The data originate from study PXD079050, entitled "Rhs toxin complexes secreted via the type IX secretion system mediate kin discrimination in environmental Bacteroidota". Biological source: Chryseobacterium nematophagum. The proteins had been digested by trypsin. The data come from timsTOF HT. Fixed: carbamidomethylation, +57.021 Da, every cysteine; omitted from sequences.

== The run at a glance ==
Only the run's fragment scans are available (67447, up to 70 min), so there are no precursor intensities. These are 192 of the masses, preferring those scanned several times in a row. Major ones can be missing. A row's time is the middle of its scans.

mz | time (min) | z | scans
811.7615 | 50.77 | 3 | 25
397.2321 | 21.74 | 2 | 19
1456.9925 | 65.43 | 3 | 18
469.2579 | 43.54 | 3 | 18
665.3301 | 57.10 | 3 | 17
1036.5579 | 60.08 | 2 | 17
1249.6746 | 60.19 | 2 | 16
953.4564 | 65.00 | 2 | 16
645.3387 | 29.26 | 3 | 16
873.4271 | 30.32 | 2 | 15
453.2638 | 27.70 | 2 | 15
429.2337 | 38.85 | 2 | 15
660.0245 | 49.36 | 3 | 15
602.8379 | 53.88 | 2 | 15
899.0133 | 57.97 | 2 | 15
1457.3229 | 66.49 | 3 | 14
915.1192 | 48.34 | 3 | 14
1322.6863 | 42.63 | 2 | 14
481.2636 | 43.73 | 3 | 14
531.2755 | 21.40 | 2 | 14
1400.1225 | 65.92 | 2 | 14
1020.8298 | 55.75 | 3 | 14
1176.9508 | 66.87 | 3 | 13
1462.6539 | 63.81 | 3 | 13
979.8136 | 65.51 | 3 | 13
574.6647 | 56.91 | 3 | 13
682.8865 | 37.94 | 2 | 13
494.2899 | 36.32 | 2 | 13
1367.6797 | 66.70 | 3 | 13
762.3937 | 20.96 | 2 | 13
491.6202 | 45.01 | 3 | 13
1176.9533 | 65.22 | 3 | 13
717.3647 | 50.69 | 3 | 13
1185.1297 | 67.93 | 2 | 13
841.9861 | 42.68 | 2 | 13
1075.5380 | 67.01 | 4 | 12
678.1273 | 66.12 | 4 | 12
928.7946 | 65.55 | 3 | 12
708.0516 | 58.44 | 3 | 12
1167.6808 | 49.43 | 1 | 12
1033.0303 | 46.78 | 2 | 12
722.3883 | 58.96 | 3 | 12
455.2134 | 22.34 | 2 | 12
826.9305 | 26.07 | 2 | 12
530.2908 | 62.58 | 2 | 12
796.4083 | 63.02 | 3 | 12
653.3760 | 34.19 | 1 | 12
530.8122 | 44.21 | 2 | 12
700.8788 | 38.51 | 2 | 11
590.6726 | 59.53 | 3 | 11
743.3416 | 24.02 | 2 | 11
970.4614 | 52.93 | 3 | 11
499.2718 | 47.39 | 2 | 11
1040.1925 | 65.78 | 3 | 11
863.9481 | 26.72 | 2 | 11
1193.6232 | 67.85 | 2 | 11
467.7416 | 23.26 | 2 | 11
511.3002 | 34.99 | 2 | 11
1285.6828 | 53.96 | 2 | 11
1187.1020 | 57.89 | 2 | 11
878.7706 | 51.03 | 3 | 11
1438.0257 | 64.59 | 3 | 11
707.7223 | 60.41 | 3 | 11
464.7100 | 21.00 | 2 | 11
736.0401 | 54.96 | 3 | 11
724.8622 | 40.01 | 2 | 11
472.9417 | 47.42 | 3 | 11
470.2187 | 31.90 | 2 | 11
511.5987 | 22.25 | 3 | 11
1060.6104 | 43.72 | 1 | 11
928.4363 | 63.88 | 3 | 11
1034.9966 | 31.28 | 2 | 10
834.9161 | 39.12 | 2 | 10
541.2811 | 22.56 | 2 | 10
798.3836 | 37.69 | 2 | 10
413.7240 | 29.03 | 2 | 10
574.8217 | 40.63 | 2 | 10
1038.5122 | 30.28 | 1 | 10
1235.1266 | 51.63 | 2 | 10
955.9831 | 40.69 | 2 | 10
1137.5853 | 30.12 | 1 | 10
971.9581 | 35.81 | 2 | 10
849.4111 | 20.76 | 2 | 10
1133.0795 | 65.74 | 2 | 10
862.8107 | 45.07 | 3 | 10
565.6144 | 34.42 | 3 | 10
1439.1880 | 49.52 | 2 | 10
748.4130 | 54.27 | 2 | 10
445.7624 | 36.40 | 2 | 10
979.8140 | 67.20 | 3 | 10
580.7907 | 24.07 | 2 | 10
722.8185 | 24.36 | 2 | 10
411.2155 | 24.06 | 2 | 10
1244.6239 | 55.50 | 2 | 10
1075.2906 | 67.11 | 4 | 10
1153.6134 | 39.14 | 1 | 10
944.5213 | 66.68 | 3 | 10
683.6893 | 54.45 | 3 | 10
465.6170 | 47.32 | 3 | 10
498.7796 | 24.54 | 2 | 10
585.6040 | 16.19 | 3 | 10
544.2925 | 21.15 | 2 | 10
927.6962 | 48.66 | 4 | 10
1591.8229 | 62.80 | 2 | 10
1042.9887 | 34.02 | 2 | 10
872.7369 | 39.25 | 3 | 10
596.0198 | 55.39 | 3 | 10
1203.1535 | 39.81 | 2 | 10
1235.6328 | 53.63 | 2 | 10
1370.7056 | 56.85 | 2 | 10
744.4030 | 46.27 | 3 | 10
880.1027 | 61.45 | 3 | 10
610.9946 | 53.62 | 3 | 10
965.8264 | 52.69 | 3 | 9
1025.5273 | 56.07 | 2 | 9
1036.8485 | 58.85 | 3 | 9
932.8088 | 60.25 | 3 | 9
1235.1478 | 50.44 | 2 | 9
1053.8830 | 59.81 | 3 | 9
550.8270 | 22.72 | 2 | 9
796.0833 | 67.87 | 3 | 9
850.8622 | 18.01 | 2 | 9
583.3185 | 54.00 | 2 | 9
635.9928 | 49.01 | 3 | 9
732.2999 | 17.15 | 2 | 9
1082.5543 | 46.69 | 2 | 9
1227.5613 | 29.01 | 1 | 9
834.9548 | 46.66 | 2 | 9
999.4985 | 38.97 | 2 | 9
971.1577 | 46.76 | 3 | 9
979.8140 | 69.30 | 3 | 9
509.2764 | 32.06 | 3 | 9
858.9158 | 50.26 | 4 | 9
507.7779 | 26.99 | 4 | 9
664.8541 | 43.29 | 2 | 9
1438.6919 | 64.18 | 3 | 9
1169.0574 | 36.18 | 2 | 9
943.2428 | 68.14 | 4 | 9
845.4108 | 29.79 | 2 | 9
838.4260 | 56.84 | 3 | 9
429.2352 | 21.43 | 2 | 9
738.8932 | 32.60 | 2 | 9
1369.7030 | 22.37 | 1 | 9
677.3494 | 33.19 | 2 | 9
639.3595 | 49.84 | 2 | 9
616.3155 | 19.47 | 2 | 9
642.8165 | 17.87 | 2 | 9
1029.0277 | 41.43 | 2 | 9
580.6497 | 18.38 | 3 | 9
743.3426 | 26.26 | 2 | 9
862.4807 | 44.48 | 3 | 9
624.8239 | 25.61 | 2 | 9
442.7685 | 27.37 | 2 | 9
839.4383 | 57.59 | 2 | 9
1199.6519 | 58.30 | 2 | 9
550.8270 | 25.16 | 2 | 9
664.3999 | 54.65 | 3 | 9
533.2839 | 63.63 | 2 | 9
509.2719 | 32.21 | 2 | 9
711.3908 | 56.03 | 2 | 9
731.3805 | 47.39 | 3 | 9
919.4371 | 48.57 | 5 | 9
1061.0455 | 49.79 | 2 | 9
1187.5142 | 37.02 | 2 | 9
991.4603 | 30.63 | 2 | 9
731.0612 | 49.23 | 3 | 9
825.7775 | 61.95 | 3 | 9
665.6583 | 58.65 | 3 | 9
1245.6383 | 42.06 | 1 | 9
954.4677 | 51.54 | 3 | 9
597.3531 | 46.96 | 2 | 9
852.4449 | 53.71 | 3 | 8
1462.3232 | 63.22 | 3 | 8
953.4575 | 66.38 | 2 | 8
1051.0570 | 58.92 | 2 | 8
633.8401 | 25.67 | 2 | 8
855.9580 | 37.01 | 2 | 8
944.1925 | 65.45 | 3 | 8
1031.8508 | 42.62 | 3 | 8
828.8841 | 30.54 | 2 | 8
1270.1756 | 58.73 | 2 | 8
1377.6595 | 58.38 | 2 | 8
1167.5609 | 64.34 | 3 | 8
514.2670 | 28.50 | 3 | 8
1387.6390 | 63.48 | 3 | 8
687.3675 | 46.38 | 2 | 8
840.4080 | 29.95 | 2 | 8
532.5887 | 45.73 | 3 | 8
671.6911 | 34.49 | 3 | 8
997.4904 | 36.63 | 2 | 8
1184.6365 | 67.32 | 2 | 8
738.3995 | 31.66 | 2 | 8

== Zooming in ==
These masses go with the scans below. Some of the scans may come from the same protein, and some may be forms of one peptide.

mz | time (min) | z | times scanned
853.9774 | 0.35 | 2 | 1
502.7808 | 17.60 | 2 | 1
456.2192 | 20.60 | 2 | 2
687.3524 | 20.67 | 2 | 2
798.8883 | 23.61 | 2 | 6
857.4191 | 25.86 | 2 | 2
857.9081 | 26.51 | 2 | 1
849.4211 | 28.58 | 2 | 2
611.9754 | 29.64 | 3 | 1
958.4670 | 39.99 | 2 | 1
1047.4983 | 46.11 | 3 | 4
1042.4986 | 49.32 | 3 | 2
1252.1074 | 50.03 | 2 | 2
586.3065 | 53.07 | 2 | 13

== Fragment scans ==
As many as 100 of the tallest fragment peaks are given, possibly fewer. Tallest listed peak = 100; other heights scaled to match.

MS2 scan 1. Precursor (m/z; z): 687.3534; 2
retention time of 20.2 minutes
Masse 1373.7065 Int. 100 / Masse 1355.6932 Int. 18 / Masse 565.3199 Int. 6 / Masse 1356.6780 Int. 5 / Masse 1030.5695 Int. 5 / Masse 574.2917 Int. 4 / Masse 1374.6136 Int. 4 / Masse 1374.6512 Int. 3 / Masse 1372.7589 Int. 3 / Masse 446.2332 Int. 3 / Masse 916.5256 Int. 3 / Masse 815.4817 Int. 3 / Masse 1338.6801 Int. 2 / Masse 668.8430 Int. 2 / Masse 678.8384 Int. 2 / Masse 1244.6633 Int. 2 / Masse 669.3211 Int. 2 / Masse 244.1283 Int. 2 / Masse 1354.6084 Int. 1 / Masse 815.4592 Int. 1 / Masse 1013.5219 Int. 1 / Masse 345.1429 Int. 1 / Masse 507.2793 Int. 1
Rank 1: EDVNTKLQNANK, 99%
Interpreted peaks:
ion	m/z
y4+	446.23
y5+	574.29
y7+	815.48
y8+	916.53
y9+	1030.57
y10++	565.32
y11+	1244.66
y2-NH3+	244.13
y9-NH3+	1013.52
y9-NH3++	507.28
b6-H2O+	669.32
precursor-NH3++	678.84
precursor+	1373.71

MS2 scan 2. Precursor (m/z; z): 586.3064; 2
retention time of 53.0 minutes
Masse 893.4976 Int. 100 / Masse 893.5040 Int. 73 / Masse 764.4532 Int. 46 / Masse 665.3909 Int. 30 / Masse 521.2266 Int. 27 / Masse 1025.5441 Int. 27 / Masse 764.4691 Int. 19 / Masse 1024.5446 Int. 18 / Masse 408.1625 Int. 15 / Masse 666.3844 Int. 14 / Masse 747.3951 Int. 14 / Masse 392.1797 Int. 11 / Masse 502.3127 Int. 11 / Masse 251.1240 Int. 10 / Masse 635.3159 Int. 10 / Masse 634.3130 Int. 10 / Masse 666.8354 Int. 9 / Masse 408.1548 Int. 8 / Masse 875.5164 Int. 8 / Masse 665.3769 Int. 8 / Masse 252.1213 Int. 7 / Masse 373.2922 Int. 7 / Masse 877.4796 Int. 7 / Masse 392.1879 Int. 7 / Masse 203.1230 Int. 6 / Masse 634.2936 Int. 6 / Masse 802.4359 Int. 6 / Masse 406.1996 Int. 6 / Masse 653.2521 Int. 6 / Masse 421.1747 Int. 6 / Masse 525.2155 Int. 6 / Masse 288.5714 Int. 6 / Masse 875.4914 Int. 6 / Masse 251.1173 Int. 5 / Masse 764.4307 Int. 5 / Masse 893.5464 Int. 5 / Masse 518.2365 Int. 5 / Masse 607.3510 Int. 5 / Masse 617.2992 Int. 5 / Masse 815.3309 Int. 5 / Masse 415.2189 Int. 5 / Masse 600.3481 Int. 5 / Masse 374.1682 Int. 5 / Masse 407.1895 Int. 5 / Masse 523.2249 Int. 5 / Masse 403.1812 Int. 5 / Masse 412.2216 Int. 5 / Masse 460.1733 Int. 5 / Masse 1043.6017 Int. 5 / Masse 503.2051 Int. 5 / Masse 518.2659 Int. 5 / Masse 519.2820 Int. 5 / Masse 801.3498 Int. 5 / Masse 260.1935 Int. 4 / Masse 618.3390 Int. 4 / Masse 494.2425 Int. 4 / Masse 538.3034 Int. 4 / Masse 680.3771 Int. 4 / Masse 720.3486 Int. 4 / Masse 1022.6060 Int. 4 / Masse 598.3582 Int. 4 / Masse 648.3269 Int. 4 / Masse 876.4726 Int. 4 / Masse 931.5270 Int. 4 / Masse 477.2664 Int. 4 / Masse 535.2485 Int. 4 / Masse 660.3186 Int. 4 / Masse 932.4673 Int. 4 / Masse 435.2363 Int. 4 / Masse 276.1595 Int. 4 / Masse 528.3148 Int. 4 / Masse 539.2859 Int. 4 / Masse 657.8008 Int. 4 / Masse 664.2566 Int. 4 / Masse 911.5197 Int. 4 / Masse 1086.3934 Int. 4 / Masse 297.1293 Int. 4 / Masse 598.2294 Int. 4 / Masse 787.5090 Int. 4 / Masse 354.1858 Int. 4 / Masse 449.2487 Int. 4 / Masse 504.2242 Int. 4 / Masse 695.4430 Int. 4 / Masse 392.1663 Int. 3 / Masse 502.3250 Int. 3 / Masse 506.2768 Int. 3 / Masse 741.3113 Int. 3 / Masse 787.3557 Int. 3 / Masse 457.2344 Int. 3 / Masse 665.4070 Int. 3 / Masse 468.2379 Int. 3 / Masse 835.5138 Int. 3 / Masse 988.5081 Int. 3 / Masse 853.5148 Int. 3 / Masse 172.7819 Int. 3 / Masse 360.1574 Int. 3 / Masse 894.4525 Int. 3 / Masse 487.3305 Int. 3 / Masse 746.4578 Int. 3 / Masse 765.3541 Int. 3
Rank 1: FMEVYELLK, 99%
Interpreted peaks:
ion	m/z
y2+	260.19
y4+	502.33
y5+	665.39
y6+	764.45
y7+	893.50
y8+	1024.54
b3+	408.16
y6-H2O+	746.46
y7-H2O+	875.49
y7-NH3+	876.47
a2+	251.12
internal MEV	360.16
internal EVY	392.18
internal YEL	406.20
internal YELL	519.28
internal EVYE	521.23
internal MEVY	523.22

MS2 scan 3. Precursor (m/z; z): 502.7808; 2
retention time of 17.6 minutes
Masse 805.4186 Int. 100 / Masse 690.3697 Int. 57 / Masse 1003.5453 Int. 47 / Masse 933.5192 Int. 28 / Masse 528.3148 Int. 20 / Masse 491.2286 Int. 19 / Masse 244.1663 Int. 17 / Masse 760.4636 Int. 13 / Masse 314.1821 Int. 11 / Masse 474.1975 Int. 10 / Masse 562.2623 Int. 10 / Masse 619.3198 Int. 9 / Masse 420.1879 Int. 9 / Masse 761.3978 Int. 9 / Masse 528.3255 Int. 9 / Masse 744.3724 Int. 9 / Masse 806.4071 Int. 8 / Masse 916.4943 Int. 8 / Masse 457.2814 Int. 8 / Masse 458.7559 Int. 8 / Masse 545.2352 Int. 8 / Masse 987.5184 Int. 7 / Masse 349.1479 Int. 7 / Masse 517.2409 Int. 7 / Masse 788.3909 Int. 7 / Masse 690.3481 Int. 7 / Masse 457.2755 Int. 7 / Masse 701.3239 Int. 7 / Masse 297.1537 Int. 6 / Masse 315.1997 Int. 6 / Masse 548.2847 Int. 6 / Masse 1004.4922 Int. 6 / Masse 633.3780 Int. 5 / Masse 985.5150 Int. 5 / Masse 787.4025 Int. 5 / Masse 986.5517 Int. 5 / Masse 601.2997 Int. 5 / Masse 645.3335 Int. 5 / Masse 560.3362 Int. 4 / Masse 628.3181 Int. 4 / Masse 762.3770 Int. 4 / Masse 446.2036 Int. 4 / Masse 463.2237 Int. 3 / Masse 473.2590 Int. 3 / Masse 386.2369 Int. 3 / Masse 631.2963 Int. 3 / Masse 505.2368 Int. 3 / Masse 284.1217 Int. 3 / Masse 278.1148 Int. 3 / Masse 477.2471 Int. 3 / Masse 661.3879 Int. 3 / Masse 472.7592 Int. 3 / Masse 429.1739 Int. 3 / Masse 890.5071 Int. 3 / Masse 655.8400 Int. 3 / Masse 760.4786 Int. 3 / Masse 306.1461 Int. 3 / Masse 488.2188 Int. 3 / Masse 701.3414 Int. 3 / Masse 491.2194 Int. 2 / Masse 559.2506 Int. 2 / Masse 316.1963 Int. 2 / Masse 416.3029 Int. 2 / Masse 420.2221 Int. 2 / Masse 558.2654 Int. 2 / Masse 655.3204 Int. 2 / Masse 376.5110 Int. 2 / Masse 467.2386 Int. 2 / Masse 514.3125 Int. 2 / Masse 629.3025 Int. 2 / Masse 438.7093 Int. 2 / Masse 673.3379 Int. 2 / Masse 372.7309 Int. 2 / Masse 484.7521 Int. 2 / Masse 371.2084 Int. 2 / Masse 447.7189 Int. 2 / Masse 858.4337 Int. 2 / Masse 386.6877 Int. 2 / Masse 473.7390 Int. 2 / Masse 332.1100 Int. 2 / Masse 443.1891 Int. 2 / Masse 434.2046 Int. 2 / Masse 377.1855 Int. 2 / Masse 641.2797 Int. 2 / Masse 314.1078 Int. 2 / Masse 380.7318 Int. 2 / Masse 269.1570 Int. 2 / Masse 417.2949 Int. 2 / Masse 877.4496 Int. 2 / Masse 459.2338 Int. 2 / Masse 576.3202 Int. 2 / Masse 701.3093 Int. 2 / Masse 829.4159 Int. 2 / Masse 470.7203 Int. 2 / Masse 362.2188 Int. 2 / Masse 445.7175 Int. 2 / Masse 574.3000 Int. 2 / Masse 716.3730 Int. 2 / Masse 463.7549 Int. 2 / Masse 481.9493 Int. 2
Rank 1: AKNYAAAAPK, 99%
Interpreted peaks:
ion	m/z
y2+	244.17
y3+	315.20
y4+	386.24
y5+	457.28
y6+	528.31
y8+	805.42
y9+	933.52
b3+	314.18
b4+	477.25
b5+	548.28
b6+	619.32
b7+	690.35
b8+	761.40
b9+	858.43
y8-NH3+	788.39
y9-NH3+	916.49
y9-NH3++	458.76
b3-NH3+	297.15
b4-H2O+	459.23
b6-H2O+	601.30
b7-NH3+	673.34
b8-NH3+	744.37
internal NY	278.11
internal YAA	306.15
internal NYA	349.15
internal NYAA	420.19

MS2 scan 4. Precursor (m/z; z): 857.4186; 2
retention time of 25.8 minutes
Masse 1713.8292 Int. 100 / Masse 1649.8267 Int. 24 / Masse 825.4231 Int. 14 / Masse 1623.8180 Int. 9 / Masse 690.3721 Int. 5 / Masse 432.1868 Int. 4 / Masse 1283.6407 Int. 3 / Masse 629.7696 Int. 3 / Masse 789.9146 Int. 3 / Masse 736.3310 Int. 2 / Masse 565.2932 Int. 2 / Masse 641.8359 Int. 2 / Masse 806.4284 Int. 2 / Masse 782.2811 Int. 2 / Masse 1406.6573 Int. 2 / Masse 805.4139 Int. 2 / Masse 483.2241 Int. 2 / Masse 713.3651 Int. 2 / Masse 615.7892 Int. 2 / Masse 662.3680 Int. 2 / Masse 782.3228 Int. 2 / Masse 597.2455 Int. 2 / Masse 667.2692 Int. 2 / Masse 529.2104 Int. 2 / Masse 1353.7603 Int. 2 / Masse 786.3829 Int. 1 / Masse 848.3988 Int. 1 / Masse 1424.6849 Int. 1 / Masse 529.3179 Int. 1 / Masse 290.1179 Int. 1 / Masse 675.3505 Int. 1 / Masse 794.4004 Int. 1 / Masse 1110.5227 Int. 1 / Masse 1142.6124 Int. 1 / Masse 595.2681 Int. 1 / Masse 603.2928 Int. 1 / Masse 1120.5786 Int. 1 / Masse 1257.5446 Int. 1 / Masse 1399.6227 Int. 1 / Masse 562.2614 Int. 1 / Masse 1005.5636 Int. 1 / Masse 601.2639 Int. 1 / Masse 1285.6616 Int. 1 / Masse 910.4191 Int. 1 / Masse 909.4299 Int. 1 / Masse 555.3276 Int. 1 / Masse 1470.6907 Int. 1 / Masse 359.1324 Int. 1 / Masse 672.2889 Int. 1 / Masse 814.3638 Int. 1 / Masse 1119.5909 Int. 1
Compared with scan 3, the neutral mass is about 709.28 Da heavier. Shared peaks include scan 3's y8+. Shifted by that mass: scan 3's b5+ to 1257.54 (b12+ here), b7+ to 1399.62 (b14+ here), b8+ to 1470.69 (b15+ here).
Rank 1: AAM(ox)AAYDAKNYAAAAPK, 90%
Interpreted peaks:
ion	m/z
y8+	805.41
y11+	1119.59
y12++	641.84
y15++	786.38
b3+	290.12
b5+	432.19
b9+	909.43
b12+	1257.54
b14+	1399.62
b15+	1470.69
precursor-CH4SO++	825.42
precursor-H2O++	848.40
precursor+	1713.83

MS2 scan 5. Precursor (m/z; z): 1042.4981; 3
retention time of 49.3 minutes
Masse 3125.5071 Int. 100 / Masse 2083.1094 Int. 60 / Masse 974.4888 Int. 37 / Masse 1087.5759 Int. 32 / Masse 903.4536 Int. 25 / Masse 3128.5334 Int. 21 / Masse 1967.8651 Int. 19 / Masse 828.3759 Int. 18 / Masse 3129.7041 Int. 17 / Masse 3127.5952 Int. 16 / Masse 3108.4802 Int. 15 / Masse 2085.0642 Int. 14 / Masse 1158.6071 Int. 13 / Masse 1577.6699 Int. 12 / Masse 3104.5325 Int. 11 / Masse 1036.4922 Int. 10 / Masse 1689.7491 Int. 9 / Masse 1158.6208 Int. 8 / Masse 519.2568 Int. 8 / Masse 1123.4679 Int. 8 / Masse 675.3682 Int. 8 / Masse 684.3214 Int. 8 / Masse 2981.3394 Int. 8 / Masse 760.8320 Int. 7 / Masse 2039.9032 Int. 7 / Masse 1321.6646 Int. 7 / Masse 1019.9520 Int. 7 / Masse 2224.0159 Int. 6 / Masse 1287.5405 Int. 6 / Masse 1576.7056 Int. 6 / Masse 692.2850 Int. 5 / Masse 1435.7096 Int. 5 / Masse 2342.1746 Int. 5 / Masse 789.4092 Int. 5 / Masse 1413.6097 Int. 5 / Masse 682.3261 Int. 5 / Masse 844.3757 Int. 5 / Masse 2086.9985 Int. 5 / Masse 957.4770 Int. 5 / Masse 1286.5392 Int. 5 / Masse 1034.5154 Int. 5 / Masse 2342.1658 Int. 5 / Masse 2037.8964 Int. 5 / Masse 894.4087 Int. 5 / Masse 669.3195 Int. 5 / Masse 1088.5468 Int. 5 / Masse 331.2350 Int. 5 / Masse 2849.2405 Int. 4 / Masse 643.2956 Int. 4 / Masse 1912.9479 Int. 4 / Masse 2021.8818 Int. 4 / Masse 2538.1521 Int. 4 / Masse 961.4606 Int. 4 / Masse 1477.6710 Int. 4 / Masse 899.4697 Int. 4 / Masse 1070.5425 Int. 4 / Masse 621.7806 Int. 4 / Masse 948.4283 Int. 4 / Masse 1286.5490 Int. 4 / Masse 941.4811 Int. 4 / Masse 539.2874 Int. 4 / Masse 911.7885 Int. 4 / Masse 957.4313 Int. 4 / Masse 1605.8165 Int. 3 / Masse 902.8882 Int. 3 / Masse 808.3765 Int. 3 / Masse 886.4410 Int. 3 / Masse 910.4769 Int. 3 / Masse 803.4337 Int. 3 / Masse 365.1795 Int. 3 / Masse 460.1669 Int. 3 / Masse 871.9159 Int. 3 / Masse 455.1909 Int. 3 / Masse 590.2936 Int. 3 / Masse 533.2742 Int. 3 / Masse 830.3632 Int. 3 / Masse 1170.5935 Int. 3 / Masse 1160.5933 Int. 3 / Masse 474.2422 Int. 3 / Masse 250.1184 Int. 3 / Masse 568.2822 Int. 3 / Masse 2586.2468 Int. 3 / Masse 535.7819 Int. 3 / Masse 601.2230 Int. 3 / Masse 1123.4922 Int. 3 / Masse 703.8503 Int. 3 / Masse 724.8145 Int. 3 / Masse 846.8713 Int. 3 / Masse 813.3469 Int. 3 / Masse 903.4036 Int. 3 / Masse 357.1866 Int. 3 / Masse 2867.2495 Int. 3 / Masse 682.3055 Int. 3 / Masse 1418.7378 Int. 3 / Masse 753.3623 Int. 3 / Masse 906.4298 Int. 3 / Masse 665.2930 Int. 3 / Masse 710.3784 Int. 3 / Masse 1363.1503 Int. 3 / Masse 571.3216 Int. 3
Rank 1: GN(deam)GQEDKVYMYYAGLNYALANNSEQAIK, 20% / GNGQEDKVYMYYAGLNYALANNSEQAIK as its M+1 isotope, 5%
Interpreted peaks under the best match:
ion	m/z
y3+	331.24
y6+	675.37
y7+	789.41
y8+	903.45
y9+	974.49
y10+	1087.58
y11+	1158.61
y12+	1321.66
y13+	1435.71
y15+	1605.82
b10+	1123.47
b11+	1286.54
b13++	760.83
b14+	1577.67
b16++	902.89
b17+	1967.87
b18++	1019.95
b23+	2538.15
y8-NH3+	886.44
y9-NH3+	957.48
y10-NH3+	1070.54
y10-NH3++	535.78
b18-NH3+	2021.88
b26-NH3+	2849.24
precursor-H2O+++	1036.49
internal YYAG	455.19
b11+ isotope	1287.54

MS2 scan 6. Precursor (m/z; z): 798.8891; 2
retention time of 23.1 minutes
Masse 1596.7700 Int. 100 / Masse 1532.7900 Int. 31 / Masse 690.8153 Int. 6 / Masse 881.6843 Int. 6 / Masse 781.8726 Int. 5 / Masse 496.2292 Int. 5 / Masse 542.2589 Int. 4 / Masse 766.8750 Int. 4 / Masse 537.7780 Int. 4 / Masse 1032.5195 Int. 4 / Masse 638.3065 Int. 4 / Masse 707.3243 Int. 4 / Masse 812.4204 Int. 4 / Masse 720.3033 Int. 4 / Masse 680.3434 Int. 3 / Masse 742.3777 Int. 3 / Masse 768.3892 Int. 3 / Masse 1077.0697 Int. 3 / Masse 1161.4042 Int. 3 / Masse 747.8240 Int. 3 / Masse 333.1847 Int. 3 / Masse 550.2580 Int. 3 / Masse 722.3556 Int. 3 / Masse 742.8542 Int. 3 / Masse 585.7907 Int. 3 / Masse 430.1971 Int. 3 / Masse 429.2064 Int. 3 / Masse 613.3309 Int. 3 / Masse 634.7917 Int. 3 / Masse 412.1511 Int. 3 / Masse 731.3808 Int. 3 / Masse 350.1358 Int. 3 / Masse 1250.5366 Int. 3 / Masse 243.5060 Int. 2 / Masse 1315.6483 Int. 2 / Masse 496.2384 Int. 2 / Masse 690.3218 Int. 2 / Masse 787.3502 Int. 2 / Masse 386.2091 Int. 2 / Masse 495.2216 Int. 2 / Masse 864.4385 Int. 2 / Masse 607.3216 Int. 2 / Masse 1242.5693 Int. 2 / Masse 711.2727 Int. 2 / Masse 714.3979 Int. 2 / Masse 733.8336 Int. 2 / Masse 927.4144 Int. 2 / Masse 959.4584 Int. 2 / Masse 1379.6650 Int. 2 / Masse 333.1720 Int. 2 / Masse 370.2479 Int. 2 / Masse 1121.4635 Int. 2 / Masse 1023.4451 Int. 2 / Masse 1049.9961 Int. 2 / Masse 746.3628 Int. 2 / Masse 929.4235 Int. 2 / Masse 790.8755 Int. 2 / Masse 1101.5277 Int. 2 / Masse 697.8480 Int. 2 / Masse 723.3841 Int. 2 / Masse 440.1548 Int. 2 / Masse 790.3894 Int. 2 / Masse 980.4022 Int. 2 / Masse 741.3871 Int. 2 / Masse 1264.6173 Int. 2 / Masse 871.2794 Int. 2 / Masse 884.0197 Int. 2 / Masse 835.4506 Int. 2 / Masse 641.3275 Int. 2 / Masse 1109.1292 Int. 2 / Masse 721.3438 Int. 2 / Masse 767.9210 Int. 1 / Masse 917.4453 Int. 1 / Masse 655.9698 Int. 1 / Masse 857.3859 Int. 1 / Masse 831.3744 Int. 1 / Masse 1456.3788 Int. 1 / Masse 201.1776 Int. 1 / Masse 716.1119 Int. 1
Rank 1: LQ(deam)NANKAAM(ox)AAYDAK, 30% / LQNAN(deam)KAAM(ox)AAYDAK, 15% / LQN(deam)ANKAAM(ox)AAYDAK, 10%
Interpreted peaks under the best match:
ion	m/z
y3+	333.17
y4+	496.24
y6+	638.31
y9+	927.41
b5+	542.26
b7+	741.39
b8+	812.42
b9+	959.46
b11+	1101.53
b12+	1264.62
b13++	690.32
y5-NH3+	550.26
y7-CH4SO+	721.34
y14-NH3++	733.83
b7-H2O+	723.38
precursor-NH3++	790.39
precursor+	1596.77

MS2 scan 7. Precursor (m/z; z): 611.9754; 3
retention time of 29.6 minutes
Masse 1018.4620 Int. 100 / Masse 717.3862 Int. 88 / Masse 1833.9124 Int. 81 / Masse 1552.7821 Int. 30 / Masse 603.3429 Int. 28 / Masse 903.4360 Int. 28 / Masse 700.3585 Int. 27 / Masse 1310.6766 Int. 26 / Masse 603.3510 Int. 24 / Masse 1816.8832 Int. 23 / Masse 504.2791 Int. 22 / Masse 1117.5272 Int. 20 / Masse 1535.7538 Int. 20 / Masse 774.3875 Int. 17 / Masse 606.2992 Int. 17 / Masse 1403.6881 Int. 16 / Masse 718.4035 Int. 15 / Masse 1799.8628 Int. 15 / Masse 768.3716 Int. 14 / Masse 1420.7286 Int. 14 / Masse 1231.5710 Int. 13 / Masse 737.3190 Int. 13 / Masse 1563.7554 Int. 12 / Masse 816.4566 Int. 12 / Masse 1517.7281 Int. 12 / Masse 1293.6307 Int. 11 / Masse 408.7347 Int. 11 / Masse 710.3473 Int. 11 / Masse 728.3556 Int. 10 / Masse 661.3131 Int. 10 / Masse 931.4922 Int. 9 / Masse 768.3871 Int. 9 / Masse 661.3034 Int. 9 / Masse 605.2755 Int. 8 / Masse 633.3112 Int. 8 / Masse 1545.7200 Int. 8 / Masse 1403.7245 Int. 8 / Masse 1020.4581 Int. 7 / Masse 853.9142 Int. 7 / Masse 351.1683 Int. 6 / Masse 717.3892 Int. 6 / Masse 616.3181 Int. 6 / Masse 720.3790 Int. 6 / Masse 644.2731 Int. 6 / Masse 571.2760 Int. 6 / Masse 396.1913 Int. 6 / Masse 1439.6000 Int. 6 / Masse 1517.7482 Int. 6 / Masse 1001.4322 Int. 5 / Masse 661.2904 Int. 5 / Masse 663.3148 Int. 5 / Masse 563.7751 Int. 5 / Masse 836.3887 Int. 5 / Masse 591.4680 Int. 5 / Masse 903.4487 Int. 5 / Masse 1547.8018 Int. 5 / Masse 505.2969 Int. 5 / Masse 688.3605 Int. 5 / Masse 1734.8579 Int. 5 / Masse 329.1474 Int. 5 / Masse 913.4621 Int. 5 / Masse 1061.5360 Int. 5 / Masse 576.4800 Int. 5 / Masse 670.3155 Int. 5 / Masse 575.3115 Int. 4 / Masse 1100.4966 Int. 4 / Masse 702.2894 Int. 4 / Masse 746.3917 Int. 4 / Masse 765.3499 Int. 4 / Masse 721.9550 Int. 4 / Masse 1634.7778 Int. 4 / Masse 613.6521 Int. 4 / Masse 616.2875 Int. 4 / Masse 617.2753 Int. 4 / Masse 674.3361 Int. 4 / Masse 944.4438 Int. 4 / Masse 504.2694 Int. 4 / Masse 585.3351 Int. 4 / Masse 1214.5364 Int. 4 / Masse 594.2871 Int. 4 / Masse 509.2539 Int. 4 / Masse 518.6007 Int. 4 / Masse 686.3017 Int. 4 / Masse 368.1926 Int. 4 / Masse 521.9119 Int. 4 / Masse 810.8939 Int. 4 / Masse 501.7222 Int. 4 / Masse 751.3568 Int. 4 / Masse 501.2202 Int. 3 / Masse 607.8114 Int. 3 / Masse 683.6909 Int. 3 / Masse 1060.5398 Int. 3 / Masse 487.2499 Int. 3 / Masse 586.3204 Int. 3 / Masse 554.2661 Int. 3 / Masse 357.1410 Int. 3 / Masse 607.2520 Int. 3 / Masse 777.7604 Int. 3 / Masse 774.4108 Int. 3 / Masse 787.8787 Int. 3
Rank 1: (pyro)-QGINQHLEDVNVDNKK, 99%
Interpreted peaks:
ion	m/z
y4+	504.28
y5+	603.34
y6+	717.39
y7+	816.46
y7++	408.73
y8+	931.49
y9+	1060.54
y11+	1310.68
y13+	1552.78
b4+	396.19
b6+	661.30
b7+	774.39
b8+	903.44
b9+	1018.46
b10+	1117.53
b11+	1231.57
b11++	616.29
y4-NH3+	487.25
y5-H2O+	585.34
y5-NH3+	586.32
y6-NH3+	700.36
y8-H2O+	913.46
y11-NH3+	1293.63
y12-H2O+	1420.73
y13-NH3+	1535.75
y13-NH3++	768.37
b6-NH3+	644.27
b9-NH3+	1001.43
b9-NH3++	501.22
b10-NH3+	1100.50
b11-NH3+	1214.54
a4+	368.19
a6+	633.31
a7+	746.39
precursor-NH3+++	606.30
precursor+	1833.91
internal DVN	329.15
b9-NH3++ isotope	501.72

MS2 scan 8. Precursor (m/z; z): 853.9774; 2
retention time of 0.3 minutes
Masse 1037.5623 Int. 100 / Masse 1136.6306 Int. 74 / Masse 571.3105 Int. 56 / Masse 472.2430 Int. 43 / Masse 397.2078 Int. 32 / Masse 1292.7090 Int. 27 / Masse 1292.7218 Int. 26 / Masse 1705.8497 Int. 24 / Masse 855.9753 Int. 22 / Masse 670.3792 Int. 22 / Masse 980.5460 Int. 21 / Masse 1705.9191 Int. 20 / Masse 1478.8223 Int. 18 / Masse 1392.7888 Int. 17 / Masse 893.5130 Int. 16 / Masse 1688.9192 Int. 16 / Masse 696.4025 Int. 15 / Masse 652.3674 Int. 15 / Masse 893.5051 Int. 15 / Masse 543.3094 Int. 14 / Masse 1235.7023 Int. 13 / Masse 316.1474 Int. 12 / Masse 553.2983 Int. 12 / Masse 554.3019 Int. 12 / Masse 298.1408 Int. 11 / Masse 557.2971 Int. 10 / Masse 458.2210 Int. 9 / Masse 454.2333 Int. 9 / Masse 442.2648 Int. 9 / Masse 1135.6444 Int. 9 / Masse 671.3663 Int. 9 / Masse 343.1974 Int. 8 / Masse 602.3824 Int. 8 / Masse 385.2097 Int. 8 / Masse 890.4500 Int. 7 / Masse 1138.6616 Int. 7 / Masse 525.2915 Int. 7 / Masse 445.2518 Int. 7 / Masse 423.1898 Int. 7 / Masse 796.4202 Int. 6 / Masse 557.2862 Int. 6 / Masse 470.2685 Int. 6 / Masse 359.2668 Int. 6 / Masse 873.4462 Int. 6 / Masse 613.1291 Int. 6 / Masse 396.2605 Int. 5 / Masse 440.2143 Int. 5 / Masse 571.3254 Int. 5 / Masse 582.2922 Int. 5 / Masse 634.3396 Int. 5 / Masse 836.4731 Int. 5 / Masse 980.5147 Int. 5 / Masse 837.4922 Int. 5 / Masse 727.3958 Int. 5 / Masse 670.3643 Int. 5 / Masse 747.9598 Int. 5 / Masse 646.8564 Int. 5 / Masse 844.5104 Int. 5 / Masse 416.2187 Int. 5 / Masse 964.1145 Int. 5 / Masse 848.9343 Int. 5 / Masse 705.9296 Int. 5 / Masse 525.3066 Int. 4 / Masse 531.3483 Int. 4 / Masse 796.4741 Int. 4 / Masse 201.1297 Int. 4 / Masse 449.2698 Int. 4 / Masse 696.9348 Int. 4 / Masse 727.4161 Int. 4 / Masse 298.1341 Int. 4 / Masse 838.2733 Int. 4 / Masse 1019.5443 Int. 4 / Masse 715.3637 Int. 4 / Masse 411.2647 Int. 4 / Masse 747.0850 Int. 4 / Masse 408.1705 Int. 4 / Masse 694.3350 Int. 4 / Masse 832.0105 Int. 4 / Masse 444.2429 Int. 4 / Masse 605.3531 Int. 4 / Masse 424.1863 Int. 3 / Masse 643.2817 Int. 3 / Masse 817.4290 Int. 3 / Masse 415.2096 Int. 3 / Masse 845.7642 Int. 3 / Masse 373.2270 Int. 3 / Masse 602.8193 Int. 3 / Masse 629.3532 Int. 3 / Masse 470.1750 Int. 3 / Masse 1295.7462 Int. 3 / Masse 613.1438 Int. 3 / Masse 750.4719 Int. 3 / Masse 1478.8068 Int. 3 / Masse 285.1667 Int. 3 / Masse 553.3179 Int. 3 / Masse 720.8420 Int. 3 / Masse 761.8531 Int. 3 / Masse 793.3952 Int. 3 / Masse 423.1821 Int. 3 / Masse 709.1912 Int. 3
Rank 1: DISVGVVGSGSFATAIVK, 99%
Interpreted peaks:
ion	m/z
y3+	359.27
y5+	531.35
y6+	602.38
y8+	836.47
y9+	893.51
y10+	980.55
y11+	1037.56
y12+	1136.63
y13+	1235.70
y14+	1292.72
y14++	646.86
y15++	696.40
y16+	1478.82
b3+	316.15
b5+	472.24
b6+	571.31
b7+	670.38
b8+	727.40
y11-H2O+	1019.54
b3-H2O+	298.14
b4-H2O+	397.21
b5-H2O+	454.23
b6-H2O+	553.30
b7-H2O+	652.37
b9-H2O+	796.42
a5+	444.24
internal SVGV	343.20

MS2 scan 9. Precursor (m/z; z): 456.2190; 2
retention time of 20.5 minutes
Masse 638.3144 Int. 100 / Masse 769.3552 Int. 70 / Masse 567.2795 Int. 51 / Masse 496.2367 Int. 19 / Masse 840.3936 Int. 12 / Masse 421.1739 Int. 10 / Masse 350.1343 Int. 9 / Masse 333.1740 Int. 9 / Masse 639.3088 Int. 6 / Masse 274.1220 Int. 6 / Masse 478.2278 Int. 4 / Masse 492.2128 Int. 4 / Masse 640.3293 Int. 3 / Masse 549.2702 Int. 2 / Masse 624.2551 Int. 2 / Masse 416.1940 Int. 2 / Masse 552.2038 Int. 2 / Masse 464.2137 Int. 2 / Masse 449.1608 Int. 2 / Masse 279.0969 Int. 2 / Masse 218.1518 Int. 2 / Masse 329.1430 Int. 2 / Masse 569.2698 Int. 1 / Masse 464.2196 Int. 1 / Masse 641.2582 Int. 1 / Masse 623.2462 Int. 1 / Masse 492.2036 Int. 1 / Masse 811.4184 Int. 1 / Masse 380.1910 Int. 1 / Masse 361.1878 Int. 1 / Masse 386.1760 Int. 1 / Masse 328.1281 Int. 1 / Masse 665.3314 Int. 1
Rank 1: AAMAAYDAK, 99%
Interpreted peaks:
ion	m/z
y2+	218.15
y3+	333.17
y4+	496.24
y5+	567.28
y6+	638.31
y7+	769.36
y8+	840.39
b3+	274.12
b5+	416.19
y4-H2O+	478.23
y5-H2O+	549.27
internal YD	279.10
internal AYD	350.13
internal AAYD	421.17

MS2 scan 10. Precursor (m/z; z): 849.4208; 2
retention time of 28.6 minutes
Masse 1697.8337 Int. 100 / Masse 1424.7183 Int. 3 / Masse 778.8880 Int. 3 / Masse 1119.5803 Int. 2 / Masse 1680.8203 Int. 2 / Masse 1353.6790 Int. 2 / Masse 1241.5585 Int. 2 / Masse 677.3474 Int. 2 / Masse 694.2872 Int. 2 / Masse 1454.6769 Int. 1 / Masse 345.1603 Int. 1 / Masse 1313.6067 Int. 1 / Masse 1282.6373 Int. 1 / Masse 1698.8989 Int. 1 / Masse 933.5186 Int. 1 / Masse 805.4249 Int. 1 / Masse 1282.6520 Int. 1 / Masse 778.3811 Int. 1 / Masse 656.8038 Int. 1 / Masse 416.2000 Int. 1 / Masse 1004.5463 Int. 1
Compared with scan 4, this peptide measures about 16.00 Da lighter. Shared peaks include that scan's y8+ and y11+. Moved by the same mass, divided by the ion's charge: scan 4's b5+ to 416.20, b12+ to 1241.56, b15+ to 1454.68, y15++ to 778.38.
Rank 1: AAMAAYDAKNYAAAAPK, 99%
Interpreted peaks:
ion	m/z
y8+	805.42
y9+	933.52
y10+	1004.55
y11+	1119.58
y12+	1282.64
y13+	1353.68
y13++	677.35
y14+	1424.72
y15++	778.38
b4+	345.16
b5+	416.20
b7+	694.29
b12+	1241.56
b13++	656.80
b15+	1454.68
precursor+	1697.83

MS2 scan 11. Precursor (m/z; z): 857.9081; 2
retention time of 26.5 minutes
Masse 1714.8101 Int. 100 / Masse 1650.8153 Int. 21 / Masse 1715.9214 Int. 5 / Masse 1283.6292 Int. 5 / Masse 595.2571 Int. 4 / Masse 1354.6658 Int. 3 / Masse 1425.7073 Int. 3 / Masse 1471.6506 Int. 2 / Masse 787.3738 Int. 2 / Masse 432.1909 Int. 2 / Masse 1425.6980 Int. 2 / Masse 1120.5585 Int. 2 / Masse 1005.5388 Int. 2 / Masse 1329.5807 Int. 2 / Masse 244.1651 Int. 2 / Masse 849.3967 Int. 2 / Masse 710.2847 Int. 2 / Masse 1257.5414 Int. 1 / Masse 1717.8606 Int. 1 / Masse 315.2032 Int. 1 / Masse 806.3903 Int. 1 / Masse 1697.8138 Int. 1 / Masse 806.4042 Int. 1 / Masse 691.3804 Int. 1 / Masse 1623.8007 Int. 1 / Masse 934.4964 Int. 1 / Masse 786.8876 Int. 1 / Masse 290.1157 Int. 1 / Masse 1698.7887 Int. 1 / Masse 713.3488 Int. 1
Relative to scan 4, the neutral mass is about 0.98 Da heavier. Shared peaks include scan 4's b3+ and b5+. Shifted by that mass: that scan's b15+ to 1471.65, y8+ to 806.40, y11+ to 1120.56.
Rank 1: AAM(ox)AAYDAKN(deam)YAAAAPK, 98%
Interpreted peaks:
ion	m/z
y2+	244.17
y3+	315.20
y7+	691.38
y8+	806.40
y9+	934.50
y10+	1005.54
y11+	1120.56
y12+	1283.63
y13+	1354.67
y14+	1425.70
y14++	713.35
b3+	290.12
b5+	432.19
b6+	595.26
b7+	710.28
b13+	1329.58
b15+	1471.65
precursor-NH3++	849.40
precursor+	1714.81

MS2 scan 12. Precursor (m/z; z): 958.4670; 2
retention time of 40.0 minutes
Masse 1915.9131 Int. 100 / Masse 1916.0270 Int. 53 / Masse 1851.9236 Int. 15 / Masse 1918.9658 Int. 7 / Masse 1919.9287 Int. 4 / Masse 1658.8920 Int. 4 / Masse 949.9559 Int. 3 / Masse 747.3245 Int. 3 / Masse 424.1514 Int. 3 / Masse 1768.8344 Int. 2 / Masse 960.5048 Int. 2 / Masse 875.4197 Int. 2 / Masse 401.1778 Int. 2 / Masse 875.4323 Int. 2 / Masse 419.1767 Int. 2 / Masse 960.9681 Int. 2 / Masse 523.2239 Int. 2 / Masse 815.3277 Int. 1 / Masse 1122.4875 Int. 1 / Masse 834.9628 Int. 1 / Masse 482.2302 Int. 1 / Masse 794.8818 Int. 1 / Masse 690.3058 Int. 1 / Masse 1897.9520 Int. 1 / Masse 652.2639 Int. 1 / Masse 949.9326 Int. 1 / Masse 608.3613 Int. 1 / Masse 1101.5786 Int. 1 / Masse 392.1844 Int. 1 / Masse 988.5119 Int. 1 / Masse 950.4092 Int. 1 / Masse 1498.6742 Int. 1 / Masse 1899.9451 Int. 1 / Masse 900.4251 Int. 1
Rank 1: FM(ox)EVYELLKGNGQEDK, 90%
Interpreted peaks:
ion	m/z
y6+	690.31
y7+	747.32
y8+	875.42
y9+	988.51
y10+	1101.58
y15+	1768.83
b3+	424.15
b4+	523.22
b6+	815.33
precursor-NH3++	949.96
precursor+	1915.91

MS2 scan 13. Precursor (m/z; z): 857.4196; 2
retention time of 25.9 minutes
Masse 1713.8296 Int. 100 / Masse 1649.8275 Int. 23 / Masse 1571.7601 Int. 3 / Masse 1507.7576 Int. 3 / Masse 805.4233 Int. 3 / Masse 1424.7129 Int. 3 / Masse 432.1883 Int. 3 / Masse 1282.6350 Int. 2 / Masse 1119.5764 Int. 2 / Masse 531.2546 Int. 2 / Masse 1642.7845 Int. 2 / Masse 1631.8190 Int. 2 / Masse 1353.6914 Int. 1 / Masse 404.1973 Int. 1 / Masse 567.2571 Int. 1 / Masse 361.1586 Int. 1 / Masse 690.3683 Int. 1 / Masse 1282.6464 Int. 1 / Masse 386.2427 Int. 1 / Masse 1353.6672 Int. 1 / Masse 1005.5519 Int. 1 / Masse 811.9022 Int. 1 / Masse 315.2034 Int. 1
The same precursor as scan 4 and at about the same time. Shared peaks include scan 4's b5+, y8+ and y11+.
Rank 1: AAM(ox)AAYDAKNYAAAAPK, 90%
Interpreted peaks:
ion	m/z
y3+	315.20
y4+	386.24
y8+	805.42
y11+	1119.58
y12+	1282.65
y13+	1353.69
y14+	1424.71
y15+	1571.76
y16+	1642.78
b4+	361.16
b5+	432.19
y15-CH4SO+	1507.76
b6-CH4SO+	531.25
a5+	404.20
precursor+	1713.83

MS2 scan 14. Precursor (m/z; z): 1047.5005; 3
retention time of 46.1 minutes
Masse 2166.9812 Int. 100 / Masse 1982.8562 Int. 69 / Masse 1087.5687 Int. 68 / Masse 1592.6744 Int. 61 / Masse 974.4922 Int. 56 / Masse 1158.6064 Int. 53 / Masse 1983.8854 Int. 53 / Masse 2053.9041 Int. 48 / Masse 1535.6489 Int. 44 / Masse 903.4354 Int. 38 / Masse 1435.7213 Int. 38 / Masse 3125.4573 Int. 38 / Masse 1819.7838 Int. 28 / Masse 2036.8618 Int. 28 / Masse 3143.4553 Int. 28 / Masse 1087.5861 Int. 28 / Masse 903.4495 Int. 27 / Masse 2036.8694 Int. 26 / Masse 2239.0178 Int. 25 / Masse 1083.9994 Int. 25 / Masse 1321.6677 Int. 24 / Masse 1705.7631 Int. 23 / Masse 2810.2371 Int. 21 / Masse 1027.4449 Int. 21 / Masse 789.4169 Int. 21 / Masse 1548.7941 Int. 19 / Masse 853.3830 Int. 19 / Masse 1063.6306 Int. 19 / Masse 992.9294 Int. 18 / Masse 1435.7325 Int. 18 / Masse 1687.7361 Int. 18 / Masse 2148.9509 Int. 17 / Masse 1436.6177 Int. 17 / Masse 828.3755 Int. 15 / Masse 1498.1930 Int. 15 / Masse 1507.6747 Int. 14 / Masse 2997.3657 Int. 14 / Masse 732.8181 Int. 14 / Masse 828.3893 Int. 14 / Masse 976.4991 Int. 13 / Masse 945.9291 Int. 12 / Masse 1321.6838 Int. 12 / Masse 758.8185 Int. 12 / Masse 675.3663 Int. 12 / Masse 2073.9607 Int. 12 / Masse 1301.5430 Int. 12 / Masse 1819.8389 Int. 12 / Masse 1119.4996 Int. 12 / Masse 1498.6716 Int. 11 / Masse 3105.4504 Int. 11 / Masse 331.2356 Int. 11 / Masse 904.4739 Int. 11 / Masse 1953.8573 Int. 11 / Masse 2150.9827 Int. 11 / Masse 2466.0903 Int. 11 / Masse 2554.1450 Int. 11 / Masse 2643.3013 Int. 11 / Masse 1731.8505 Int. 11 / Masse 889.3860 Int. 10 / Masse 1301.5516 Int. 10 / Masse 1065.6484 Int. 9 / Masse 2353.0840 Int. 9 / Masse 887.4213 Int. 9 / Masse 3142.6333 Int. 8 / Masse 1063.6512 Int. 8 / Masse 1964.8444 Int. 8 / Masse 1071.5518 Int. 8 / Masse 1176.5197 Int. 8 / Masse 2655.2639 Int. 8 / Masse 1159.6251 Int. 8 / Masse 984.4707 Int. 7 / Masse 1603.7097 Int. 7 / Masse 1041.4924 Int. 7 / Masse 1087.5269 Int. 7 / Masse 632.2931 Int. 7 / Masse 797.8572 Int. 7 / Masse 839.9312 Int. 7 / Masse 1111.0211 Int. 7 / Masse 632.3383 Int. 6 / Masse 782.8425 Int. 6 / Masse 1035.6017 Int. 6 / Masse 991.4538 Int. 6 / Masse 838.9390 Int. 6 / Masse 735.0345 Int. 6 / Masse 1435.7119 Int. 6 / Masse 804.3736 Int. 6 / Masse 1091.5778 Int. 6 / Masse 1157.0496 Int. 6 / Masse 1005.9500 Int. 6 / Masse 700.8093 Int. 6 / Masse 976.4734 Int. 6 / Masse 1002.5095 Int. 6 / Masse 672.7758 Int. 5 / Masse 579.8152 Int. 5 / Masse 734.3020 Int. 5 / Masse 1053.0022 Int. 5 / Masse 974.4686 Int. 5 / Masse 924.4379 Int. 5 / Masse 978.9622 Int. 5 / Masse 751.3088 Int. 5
Rank 1: GNGQEDKVYM(ox)YYAGLNYALANNSEQAIK, 99%
Interpreted peaks:
ion	m/z
y3+	331.24
y6+	675.37
y7+	789.42
y8+	903.45
y9+	974.49
y10+	1087.57
y11+	1158.61
y11++	579.82
y12+	1321.67
y13+	1435.72
y14+	1548.79
y16++	838.94
y20++	1157.05
y23+	2655.26
b8+	828.39
b9+	991.45
b11+	1301.54
b12++	732.82
b13+	1535.65
b14+	1592.67
b15+	1705.76
b15++	853.38
b16+	1819.78
b17+	1982.86
b18+	2053.90
b18++	1027.44
b19+	2166.98
b19++	1084.00
b20++	1119.50
b21++	1176.52
b22+	2466.09
b25+	2810.24
b15-H2O+	1687.74
b17-H2O+	1964.84
b18-NH3+	2036.87
b19-H2O+	2148.95
b20-NH3++	1111.02
precursor-H2O+++	1041.49

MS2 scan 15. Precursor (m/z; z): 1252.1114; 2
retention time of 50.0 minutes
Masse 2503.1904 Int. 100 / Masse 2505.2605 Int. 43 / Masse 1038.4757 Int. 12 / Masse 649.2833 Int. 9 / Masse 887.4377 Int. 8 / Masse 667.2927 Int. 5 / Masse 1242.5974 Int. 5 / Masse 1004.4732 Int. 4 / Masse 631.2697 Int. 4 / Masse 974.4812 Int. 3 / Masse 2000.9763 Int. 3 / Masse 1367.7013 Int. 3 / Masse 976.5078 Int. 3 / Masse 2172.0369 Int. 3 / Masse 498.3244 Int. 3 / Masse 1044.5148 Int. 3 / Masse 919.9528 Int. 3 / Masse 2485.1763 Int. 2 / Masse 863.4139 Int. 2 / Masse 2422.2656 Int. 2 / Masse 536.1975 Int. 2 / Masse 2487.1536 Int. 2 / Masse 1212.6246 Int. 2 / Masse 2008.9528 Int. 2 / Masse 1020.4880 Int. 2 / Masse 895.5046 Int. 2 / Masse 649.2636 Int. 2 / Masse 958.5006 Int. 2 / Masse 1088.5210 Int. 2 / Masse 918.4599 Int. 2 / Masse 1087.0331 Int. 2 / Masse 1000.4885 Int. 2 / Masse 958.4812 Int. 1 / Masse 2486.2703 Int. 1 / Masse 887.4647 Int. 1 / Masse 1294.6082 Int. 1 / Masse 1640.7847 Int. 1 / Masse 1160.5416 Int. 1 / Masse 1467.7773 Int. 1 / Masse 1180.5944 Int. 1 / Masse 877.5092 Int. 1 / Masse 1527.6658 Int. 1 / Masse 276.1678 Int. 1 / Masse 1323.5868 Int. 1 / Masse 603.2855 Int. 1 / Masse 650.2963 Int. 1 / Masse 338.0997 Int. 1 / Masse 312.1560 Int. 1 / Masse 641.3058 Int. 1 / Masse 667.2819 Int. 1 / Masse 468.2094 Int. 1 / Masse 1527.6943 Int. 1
Rank 1: unidentified

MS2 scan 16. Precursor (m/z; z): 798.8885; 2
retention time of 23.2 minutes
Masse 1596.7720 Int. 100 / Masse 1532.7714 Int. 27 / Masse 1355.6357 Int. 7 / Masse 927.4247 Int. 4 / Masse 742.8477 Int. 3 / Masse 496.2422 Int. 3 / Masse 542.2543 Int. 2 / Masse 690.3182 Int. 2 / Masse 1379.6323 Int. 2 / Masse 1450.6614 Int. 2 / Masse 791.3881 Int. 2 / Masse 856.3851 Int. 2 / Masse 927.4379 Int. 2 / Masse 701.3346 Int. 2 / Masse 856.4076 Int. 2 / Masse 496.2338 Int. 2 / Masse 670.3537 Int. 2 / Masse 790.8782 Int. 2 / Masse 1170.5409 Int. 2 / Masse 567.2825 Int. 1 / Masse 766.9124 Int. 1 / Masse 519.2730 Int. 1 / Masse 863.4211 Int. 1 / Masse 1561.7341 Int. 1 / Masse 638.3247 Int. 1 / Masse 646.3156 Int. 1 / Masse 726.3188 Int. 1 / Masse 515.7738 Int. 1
Relative to scan 9, this peptide measures about 685.34 Da heavier. Recurring here: that scan's y4+, y5+ and y6+.
Rank 1: LQNAN(deam)KAAM(ox)AAYDAK, 85% / LQN(deam)ANKAAM(ox)AAYDAK, 10%
Interpreted peaks under the best match:
ion	m/z
y4+	496.24
y5+	567.28
y6+	638.32
y8+	856.39
y9+	927.42
y11+	1170.54
y13+	1355.64
b5+	542.25
b6+	670.35
b13+	1379.63
b13++	690.32
b14+	1450.66
precursor+	1596.77

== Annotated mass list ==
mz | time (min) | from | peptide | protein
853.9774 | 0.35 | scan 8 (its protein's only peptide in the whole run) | DISVGVVGSGSFATAIVK | Glycerol-3-phosphate dehydrogenase (A0A3M7LBZ1) (rests on one peptide)
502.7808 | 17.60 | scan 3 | AKNYAAAAPK | Uncharacterized protein (A0A3M7L8K2)
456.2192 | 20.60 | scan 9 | AAMAAYDAK | Uncharacterized protein (A0A3M7L8K2)
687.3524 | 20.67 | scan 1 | EDVNTKLQNANK | Uncharacterized protein (A0A3M7L8K2)
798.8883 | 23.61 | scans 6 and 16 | LQNAN(deam)KAAM(ox)AAYDAK (site uncertain) | Uncharacterized protein (A0A3M7L8K2)
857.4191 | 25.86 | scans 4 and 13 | AAM(ox)AAYDAKNYAAAAPK | Uncharacterized protein (A0A3M7L8K2)
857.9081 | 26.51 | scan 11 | AAM(ox)AAYDAKN(deam)YAAAAPK | Uncharacterized protein (A0A3M7L8K2)
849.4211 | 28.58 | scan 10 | AAMAAYDAKNYAAAAPK | Uncharacterized protein (A0A3M7L8K2)
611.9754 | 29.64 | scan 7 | (pyro)-QGINQHLEDVNVDNKK | Uncharacterized protein (A0A3M7L818)
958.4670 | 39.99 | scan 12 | FM(ox)EVYELLKGNGQEDK | Uncharacterized protein (A0A3M7L8K2)
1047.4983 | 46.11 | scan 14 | GNGQEDKVYM(ox)YYAGLNYALANNSEQAIK | Uncharacterized protein (A0A3M7L8K2)
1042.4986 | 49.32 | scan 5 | GN(deam)GQEDKVYMYYAGLNYALANNSEQAIK (only a guess) | Uncharacterized protein (A0A3M7L8K2), if the peptide is right
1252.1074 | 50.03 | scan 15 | unknown | -
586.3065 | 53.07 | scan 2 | FMEVYELLK | Uncharacterized protein (A0A3M7L8K2)

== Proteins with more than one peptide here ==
- Scans 1, 2, 3, 4, 9, 10, 11, 12, 13, 14 and 16: 8 peptides of Uncharacterized protein (D1632_11715, A0A3M7L8K2). These scans cover residues 21-86 of its 343 residues. Scans 5 and 6 may belong here too.